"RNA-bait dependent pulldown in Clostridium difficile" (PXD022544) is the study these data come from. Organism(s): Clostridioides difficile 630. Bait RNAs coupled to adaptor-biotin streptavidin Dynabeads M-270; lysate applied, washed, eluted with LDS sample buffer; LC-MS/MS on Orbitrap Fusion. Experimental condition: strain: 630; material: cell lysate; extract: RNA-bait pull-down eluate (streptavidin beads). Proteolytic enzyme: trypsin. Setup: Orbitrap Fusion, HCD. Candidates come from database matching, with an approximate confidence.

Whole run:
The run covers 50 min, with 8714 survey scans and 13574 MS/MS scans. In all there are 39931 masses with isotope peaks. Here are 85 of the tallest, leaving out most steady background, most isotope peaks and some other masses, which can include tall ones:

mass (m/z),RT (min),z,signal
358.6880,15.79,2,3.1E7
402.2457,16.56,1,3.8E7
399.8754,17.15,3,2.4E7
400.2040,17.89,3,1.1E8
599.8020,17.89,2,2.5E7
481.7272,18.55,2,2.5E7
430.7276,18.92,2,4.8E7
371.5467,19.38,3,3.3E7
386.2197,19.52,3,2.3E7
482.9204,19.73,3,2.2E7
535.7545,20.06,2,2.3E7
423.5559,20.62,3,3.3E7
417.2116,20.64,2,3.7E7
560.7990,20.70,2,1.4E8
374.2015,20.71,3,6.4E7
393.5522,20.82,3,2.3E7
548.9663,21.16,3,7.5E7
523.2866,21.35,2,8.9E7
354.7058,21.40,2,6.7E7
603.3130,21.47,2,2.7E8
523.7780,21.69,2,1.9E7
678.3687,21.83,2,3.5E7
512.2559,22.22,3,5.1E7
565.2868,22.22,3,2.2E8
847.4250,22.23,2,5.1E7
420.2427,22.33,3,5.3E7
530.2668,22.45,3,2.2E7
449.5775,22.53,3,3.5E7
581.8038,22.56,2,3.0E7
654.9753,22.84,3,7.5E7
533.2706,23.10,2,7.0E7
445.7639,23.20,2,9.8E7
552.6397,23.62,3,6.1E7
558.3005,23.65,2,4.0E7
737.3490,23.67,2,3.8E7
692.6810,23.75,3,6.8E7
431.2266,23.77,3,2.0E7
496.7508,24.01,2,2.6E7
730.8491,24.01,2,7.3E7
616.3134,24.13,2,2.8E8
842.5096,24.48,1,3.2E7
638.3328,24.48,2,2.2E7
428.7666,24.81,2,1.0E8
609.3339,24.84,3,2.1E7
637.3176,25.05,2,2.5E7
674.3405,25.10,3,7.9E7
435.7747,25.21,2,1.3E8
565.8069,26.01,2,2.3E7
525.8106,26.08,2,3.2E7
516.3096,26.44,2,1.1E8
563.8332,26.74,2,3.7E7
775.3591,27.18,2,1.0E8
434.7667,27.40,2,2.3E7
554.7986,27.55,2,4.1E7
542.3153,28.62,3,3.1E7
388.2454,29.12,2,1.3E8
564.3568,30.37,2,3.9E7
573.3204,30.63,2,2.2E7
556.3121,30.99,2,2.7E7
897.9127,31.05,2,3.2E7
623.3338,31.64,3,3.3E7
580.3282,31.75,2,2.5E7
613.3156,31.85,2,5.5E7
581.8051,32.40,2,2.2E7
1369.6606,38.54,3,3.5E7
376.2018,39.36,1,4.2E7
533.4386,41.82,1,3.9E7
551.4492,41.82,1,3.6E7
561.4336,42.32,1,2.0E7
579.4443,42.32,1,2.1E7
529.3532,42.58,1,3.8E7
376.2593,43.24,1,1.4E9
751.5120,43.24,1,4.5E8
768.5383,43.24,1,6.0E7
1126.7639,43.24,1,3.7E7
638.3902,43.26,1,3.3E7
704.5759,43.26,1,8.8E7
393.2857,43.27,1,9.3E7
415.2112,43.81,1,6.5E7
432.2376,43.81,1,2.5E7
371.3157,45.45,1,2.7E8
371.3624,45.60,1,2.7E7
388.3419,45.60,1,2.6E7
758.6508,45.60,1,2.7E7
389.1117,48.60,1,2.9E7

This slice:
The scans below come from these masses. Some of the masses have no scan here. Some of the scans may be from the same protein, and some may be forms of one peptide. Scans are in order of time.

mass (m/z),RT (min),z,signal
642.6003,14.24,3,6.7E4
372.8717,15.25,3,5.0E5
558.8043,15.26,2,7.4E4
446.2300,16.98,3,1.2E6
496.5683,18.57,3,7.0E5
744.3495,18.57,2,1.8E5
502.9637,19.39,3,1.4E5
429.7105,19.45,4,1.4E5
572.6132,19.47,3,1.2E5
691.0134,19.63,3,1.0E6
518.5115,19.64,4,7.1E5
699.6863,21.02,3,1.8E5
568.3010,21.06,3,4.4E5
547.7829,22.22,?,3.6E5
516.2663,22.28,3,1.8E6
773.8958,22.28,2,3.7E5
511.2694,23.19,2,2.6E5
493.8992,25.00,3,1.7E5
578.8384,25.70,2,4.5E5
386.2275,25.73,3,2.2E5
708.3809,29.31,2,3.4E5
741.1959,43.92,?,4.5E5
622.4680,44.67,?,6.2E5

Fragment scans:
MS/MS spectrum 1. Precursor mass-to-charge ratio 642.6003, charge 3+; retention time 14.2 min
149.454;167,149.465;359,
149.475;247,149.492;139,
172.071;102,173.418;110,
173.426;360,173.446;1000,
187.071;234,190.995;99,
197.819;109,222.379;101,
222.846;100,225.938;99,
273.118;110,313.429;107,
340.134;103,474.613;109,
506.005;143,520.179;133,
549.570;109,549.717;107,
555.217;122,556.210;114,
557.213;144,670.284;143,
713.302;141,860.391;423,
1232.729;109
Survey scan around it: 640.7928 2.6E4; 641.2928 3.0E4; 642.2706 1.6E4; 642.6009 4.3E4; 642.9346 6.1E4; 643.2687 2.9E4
Proposed sequence: no peptide assigned

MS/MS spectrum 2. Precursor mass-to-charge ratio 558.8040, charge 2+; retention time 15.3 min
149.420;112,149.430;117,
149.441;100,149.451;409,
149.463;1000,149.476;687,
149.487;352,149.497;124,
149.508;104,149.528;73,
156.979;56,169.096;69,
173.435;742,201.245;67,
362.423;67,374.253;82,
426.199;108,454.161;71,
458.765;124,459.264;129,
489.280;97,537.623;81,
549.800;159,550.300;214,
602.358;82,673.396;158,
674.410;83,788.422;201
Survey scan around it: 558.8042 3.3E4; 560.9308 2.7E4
Proposed sequence: EAKDALDKAR
Match probability: 99%
Source protein: Cysteine desulfurase IscS (iscS2, Q18BE4)
Identified fragments: parent-NH3^2+ 550.30, y7 788.42, parent-H2O^2+ 549.80, y6 673.40, y8^2+ M+1 459.26, y8^2+ 458.77, b4-H2O 426.20, y4 489.28, y3 374.25, y5 602.36

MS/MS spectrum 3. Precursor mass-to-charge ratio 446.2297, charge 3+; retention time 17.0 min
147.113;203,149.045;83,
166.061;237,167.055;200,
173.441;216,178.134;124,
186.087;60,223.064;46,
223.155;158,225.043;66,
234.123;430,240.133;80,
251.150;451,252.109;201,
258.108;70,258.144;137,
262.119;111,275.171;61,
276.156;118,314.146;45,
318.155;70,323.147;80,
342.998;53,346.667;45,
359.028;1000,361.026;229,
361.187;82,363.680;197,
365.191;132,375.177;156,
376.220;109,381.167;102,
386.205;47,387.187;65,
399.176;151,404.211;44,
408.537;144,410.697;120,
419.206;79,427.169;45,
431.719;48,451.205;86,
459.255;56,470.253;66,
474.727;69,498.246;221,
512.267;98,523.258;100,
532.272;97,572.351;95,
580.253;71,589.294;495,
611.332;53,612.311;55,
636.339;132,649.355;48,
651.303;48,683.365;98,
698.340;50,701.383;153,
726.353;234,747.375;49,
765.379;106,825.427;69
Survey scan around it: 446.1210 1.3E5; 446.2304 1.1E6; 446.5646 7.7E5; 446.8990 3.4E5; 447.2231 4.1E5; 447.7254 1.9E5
Proposed sequence: LHNFVHGGAQEK
Match probability: 99%
Source protein: Cysteine desulfurase IscS (iscS2, Q18BE4)
Identified fragments: y6 589.29, b2 251.15, y7 726.35, int. HNFV 498.25, y1 147.11, int. HGG 252.11, y7^2+ 363.68, a2 223.16, int. HNF 399.18, y11^3+ 408.54, y2-H2O 258.14, b3 365.19, y2 276.16, b4 512.27, y5 532.27, int. NFV 361.19, int. HGGA 323.15, y8 825.43, y3-NH3 387.19, int. GGA 186.09, b5 611.33, b8^2+ 431.72, y3-H2O 386.21, int. GGAQ 314.15, y3 404.21

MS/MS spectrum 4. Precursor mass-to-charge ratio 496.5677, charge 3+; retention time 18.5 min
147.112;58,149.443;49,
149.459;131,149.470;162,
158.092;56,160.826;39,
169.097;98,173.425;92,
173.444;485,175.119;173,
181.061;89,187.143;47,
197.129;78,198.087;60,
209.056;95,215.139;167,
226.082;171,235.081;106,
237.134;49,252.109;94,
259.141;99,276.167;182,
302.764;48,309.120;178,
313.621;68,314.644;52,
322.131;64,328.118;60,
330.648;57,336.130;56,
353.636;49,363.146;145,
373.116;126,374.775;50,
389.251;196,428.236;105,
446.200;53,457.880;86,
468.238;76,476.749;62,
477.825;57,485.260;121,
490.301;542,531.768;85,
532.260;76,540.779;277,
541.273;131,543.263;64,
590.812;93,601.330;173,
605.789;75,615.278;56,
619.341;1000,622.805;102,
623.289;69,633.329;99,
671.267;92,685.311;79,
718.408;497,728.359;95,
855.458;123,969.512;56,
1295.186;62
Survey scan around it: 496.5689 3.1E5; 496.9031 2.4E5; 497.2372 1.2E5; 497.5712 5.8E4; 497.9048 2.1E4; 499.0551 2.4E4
Proposed sequence: ENM[+15.9949]QNHVETLTR
Match probability: 99%
Source protein: Cysteine desulfurase IscS (iscS2, Q18BE4)
Identified fragments: y5 619.34, y4 490.30, y6 718.41, y9-NH3^2+ 540.78, y3 389.25, y2 276.17, y1 175.12, y5-H2O 601.33, b2-H2O 226.08, int. TL 215.14, b3-H2O 373.12, y8^2+ 485.26, y7^2+ 428.24, y10^2+ 622.81, y2-NH3 259.14, int. NH 252.11, int. TL-H2O 197.13, y8-NH3^2+ 476.75, y1-NH3 158.09, y8 969.51, int. HV 237.13, int. TL-CO 187.14

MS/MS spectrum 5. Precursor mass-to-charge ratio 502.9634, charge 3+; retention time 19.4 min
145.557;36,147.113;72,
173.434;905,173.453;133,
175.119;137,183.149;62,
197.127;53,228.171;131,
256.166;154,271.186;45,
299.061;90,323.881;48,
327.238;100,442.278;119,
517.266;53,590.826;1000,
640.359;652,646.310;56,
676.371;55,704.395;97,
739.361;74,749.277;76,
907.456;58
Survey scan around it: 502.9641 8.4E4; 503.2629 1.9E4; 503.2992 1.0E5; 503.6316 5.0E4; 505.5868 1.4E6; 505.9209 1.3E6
Proposed sequence: VKVPVREQEPAVR
Match probability: 90%
Source protein: Glutamate synthase (aspB1, Q18C58)
Identified fragments: y10^2+ 590.83, y11^2+ 640.36, y1 175.12, b2 228.17, y4 442.28, b3 327.24, int. VP 197.13

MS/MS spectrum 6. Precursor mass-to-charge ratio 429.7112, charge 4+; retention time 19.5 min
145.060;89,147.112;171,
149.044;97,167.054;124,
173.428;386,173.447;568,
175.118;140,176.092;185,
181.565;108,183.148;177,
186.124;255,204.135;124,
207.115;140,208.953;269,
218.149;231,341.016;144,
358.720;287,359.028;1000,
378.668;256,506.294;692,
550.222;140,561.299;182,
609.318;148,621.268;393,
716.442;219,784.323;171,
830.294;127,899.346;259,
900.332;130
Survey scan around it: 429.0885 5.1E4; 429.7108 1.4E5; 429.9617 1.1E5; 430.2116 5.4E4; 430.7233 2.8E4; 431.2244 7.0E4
Proposed sequence: AYRDDYDTPISSGKK
Match probability: 90%
Source protein: Glutamate synthase (aspB1, Q18C58)
Identified fragments: y5 506.29, b5 621.27, y7^2+ 358.72, b7 899.35, y7 716.44, y1 147.11, b6 784.32, a2 207.12

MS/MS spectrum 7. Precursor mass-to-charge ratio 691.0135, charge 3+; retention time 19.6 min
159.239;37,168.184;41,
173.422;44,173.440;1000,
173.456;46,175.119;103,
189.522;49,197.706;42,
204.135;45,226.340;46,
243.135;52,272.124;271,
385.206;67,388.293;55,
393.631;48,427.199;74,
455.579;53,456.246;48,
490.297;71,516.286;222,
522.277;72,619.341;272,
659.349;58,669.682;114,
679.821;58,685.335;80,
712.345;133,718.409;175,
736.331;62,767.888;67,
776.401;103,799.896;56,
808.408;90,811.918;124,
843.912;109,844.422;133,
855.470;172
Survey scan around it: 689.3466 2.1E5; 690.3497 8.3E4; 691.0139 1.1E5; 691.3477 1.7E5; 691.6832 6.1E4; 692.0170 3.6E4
Compared with scan 4, the neutral mass is about 583.34 Da heavier. The peaks in common include that scan's y1, y4, y5 and y6.
Proposed sequence: AAELAKENM[+15.9949]QNHVETLTR
Match probability: 99%
Source protein: Cysteine desulfurase IscS (iscS2, Q18BE4)
Identified fragments: y5 619.34, b3 272.12, y6 718.41, y7 855.47, y14-CH4SO^2+ 811.92, parent-CH4SO^3+ 669.68, y14^2+ 843.91, y1 175.12, y13-CH4SO^2+ 776.40, y13^2+ 808.41, parent-NH3^3+ 685.34, y4 490.30, b4 385.21, y11^2+ 679.82, b5 456.25

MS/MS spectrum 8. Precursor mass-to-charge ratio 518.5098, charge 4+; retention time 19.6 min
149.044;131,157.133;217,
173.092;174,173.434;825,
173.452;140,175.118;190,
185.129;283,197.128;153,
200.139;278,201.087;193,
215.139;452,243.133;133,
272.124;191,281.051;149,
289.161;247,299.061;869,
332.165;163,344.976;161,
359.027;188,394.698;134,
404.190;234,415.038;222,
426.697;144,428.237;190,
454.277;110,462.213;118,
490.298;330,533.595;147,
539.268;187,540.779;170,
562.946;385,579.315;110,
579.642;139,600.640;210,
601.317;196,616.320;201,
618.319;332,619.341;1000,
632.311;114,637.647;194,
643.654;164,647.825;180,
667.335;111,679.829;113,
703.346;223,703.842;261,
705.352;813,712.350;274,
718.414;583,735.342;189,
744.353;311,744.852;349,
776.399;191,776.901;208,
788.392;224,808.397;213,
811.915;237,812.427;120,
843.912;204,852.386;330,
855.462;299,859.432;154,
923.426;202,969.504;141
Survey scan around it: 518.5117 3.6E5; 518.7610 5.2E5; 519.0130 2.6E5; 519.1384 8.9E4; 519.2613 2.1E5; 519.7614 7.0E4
Same neutral mass as scan 7, at another charge and at about the same time. Recurring here: that scan's y1, y4, y5, y6, y7, y11^2+, y13^2+ and y14^2+.
Proposed sequence: AAELAKENM[+15.9949]QNHVETLTR
Match probability: 99%
Source protein: Cysteine desulfurase IscS (iscS2, Q18BE4)
Identified fragments: y5 619.34, y6 718.41, y14^3+ 562.95, y12^2+ M+1 744.85, y4 490.30, y12^2+ 744.35, y7 855.46, y12-CH4SO^2+ 712.35, y14-CH4SO^2+ 811.92, y13^2+ 808.40, y15^3+ 600.64, y13-CH4SO^2+ M+1 776.90, y14^2+ 843.91, b3 272.12, y13-CH4SO^2+ 776.40, y7^2+ 428.24, y1 175.12, y12-H2O^2+ 735.34, y13^3+ 539.27, y11-CH4SO^2+ 647.83, y9-NH3^2+ 540.78, y16^3+ 643.65, y8 969.50, y11^2+ 679.83, y17^3+ 667.34
Further peaks fit a co-eluting peptide: IAM[+15.9949]STLDGGR, 2+, precursor 518.76. Ions: b2 185.13, y3 289.16, b3 332.17, y4 404.19, y6 618.32, y7 705.35, y8 852.39, y9 923.43

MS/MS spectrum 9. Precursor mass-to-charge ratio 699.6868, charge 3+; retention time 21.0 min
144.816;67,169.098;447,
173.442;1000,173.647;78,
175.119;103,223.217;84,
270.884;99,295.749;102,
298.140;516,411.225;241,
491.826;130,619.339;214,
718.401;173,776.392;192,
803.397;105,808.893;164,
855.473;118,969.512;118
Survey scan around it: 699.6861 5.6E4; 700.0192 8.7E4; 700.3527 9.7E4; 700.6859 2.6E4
Proposed sequence: [+26.0157]-AAELAKENM[+15.9949]QNHVETLTR
Match probability: 40%
Source protein: Cysteine desulfurase IscS (iscS2, Q18BE4), if the peptide is right
Identified fragments: b3 298.14, b2 169.10, b4 411.23, y5 619.34, y6 718.40, y8 969.51, y7 855.47, y1 175.12

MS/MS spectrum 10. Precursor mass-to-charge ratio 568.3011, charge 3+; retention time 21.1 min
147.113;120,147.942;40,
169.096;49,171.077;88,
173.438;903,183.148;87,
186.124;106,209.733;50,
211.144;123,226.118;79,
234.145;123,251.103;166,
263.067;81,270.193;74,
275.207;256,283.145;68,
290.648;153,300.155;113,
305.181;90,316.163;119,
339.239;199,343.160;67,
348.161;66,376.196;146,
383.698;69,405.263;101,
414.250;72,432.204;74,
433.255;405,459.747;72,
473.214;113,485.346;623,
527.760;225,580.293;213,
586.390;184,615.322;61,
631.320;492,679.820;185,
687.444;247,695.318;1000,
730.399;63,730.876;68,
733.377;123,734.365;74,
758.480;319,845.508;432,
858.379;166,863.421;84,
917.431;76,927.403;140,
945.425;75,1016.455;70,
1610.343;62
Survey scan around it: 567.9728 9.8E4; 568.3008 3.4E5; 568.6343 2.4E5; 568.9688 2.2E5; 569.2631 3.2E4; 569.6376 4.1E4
Proposed sequence: RLYM[+15.9949]DYSATTPIKK
Match probability: 99%
Source protein: Cysteine desulfurase IscS (iscS2, Q18BE4)
Identified fragments: b5 695.32, y4 485.35, b5-CH4SO 631.32, y8 845.51, b3 433.26, y7 758.48, y2 275.21, y6 687.44, b4 580.29, int. PIK 339.24, y5 586.39, int. YS 251.10, b6 858.38, b4^2+ 290.65, b7-H2O 927.40, int. PI 211.14, y1 147.11, b7^2+ 473.21, int. TTP 300.16, a3 405.26, int. PI-CO 183.15, b7 945.43, b2 270.19, y8-H2O^2+ 414.25, b8 1016.46, b5^2+ 348.16

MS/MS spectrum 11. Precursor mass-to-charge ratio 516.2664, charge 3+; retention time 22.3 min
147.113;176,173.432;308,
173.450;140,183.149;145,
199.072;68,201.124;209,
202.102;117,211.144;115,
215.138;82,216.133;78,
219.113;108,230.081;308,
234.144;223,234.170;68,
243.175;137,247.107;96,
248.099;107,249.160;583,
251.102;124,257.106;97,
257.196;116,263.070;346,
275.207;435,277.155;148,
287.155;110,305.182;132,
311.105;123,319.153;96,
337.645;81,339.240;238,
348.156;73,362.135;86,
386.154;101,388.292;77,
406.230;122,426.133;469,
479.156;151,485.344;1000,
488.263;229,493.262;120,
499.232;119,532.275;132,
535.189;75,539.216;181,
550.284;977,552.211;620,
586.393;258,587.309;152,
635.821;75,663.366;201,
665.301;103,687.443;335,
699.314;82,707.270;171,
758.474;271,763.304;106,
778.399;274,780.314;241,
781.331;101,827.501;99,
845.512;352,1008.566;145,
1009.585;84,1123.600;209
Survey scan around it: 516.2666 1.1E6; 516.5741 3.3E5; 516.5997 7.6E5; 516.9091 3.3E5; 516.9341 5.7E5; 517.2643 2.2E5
Against scan 10, this peptide measures about 156.10 Da lighter. Recurring here: that scan's y1, y2, y4, y5, y6, y7 and y8. Shifted by that mass: that scan's b3 to 277.16 (b2 here), b5 to 539.22 (b4 here).
Proposed sequence: LYM[+15.9949]DYSATTPIKK
Match probability: 99%
Source protein: Cysteine desulfurase IscS (iscS2, Q18BE4)
Identified fragments: y4 485.34, a2 249.16, int. YM[+15.9949]D 426.13, y2 275.21, y8 845.51, y6 687.44, y7 758.47, y5 586.39, int. PIK 339.24, y10 1123.60, b4 539.22, y1 147.11, b2 277.16, y9 1008.57, y4^2+ 243.18, y2-H2O 257.20, y8-H2O 827.50, y3 388.29, y11^2+ 635.82

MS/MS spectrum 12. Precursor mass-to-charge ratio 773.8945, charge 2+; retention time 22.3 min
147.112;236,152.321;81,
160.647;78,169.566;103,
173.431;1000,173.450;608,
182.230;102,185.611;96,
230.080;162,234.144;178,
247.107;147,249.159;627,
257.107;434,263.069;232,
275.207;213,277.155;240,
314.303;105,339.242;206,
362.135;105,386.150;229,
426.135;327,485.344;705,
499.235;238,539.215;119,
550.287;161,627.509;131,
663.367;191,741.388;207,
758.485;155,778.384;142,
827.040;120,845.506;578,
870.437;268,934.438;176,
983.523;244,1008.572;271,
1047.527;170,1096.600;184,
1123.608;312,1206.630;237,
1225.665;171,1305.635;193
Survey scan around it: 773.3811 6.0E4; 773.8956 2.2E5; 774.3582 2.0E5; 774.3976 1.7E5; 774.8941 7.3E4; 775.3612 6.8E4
The same neutral mass as scan 11, in a different charge state and at about the same time. Recurring here: scan 11's b2, b4, y1, y2, y4, y8, y9 and y10.
Proposed sequence: LYM[+15.9949]DYSATTPIKK
Match probability: 99%
Source protein: Cysteine desulfurase IscS (iscS2, Q18BE4)
Identified fragments: y4 485.34, a2 249.16, y8 845.51, int. YM[+15.9949]D 426.14, y10 1123.61, y9 1008.57, b2 277.16, y11-CH4SO 1206.63, y1 147.11, y2 275.21, b4 539.22

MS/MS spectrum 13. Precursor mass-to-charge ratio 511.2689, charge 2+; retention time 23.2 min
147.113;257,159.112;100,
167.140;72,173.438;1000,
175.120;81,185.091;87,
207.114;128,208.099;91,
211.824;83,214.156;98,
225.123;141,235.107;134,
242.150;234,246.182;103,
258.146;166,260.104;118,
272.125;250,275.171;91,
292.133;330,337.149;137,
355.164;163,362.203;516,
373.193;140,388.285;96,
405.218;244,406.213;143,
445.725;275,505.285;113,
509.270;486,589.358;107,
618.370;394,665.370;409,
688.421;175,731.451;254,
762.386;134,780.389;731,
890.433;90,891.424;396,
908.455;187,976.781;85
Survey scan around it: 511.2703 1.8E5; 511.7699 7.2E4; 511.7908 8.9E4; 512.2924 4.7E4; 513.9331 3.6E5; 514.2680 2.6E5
Proposed sequence: IQDGVFSQK
Match probability: 99%
Source protein: PTS system, glucose-like IIA component (CD630_30270, Q184L4)
Identified fragments: y7 780.39, y3 362.20, y4 509.27, y8-NH3 891.42, y8-H2O^2+ 445.73, y1 147.11, int. DGV 272.13, b2 242.15, y8 908.46, y2-NH3 258.15, b2-NH3 225.12, int. FS 235.11, int. FS-CO 207.11, a2 214.16, y2 275.17, y8-H2O 890.43

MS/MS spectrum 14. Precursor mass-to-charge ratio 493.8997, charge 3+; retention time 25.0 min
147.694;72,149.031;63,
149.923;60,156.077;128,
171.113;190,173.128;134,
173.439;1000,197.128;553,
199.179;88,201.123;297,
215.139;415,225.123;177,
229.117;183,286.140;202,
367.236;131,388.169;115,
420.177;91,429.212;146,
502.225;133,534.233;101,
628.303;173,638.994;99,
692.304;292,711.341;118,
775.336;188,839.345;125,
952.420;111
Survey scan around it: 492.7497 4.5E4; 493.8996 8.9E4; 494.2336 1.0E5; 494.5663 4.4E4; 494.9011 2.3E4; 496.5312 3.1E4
Proposed sequence: ELGIDLM[+15.9949]SM[+15.9949]SSHK
Match probability: 90%
Source protein: Cysteine desulfurase IscS (iscS2, Q18BE4)
Identified fragments: a2 215.14, y6 692.30, int. GID 286.14, b2-H2O 225.12, y7 839.35, y8 952.42, y9^2+ 534.23, y7^2+ 420.18

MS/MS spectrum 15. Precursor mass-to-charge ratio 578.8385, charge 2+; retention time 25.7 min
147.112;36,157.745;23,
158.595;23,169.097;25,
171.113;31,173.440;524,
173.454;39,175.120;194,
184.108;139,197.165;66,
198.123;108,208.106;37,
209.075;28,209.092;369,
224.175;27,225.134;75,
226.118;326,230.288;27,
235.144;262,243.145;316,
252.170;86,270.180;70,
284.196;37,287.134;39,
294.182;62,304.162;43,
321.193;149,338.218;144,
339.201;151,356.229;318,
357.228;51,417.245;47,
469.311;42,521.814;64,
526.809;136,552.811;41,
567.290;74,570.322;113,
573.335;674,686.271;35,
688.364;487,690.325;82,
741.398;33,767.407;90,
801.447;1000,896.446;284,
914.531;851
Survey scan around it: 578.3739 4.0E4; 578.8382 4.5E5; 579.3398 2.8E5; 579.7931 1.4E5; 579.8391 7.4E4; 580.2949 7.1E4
Proposed sequence: NKLIDGVLER
Match probability: 99%
Source protein: Cysteine desulfurase IscS (iscS2, Q18BE4)
Identified fragments: y7 801.45, y8 914.53, y5 573.34, y6 688.36, b2-NH3 226.12, b3 356.23, b2 243.15, y1 175.12, b3-NH3 339.20, b3-H2O 338.22, parent-NH3^2+ 570.32, b2-H2O 225.13, int. GVL 270.18, y9^2+ 521.81, y3 417.25, y2 304.16, b4 469.31, y2-NH3 287.13

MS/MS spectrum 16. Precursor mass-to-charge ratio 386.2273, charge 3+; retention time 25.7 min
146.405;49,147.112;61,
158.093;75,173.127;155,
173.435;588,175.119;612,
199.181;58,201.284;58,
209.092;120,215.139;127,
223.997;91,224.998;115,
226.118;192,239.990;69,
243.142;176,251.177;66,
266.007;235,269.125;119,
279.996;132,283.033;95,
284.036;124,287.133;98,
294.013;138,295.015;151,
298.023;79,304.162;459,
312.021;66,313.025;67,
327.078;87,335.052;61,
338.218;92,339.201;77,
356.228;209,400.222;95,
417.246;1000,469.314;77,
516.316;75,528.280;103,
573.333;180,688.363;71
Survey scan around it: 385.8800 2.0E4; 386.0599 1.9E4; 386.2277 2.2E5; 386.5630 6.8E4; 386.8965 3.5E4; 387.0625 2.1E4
Same neutral mass as scan 15, at another charge and at about the same time. The peaks in common include scan 15's b2, b3, b4, y1, y2, y3, y5 and y6.
Proposed sequence: NKLIDGVLER
Match probability: 99%
Source protein: Cysteine desulfurase IscS (iscS2, Q18BE4)
Identified fragments: y3 417.25, y1 175.12, y2 304.16, b3 356.23, b2-NH3 226.12, y5 573.33, b2 243.14, y2-NH3 287.13, y3-NH3 400.22, b3-H2O 338.22, b3-NH3 339.20, b4 469.31, y1-NH3 158.09, y4 516.32, y6 688.36

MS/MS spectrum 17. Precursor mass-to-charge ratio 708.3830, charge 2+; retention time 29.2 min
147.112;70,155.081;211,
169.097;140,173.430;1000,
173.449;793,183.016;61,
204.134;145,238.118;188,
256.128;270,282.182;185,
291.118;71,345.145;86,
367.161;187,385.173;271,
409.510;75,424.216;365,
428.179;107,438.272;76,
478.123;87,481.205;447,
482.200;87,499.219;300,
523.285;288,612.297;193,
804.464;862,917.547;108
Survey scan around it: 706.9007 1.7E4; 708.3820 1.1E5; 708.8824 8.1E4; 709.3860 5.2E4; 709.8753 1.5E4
Proposed sequence: [+26.0157]-AGTENIPAIVGYGK
Match probability: 85%
Source protein: Cysteine desulfurase IscS (iscS2, Q18BE4)
Identified fragments: y8 804.46, b5-H2O 481.21, y4 424.22, b5 499.22, y5 523.29, b4 385.17, b3 256.13, b2 155.08, b6 612.30, b3-H2O 238.12, b4-H2O 367.16, int. IPA 282.18, y2 204.13, int. PA 169.10, y9 917.55, int. PAIVG 438.27, y1 147.11

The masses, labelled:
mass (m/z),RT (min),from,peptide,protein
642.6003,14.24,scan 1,unknown,-
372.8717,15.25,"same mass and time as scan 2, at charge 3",EAKDALDKAR,iscS2
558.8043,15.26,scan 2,EAKDALDKAR,iscS2
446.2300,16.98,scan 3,LHNFVHGGAQEK,iscS2
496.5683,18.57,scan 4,ENM[+15.9949]QNHVETLTR,iscS2
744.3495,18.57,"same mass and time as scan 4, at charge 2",ENM[+15.9949]QNHVETLTR,iscS2
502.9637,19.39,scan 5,VKVPVREQEPAVR,aspB1
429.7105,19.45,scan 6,AYRDDYDTPISSGKK,aspB1
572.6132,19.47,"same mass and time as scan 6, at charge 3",AYRDDYDTPISSGKK,aspB1
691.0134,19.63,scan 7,AAELAKENM[+15.9949]QNHVETLTR,iscS2
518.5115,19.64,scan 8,AAELAKENM[+15.9949]QNHVETLTR,iscS2
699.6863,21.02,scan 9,[+26.0157]-AAELAKENM[+15.9949]QNHVETLTR (only a guess),"iscS2, if the peptide is right"
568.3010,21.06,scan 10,RLYM[+15.9949]DYSATTPIKK,iscS2
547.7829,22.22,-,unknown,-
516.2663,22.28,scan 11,LYM[+15.9949]DYSATTPIKK,iscS2
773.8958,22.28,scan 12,LYM[+15.9949]DYSATTPIKK,iscS2
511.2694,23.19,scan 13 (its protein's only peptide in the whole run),IQDGVFSQK,"PTS system, glucose-like IIA component (Q184L4) (rests on one peptide)"
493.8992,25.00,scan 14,ELGIDLM[+15.9949]SM[+15.9949]SSHK,iscS2
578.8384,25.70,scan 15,NKLIDGVLER,iscS2
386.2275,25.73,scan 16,NKLIDGVLER,iscS2
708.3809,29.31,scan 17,[+26.0157]-AGTENIPAIVGYGK,iscS2
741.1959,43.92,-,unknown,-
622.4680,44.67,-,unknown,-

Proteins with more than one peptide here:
- Scans 2, 3, 4, 7, 8, 10, 11, 12, 14, 15, 16 and 17: 9 peptides of Cysteine desulfurase IscS (iscS2, Q18BE4). These scans cover residues 5-18, 44-53, 193-205, 223-234, 238-269 and 272-281 of its 397 residues. Scan 9 may belong here too.
- Scans 5 and 6: 2 peptides of Glutamate synthase (aspB1, Q18C58). These scans cover residues 6-18 and 268-282 of its 464 residues.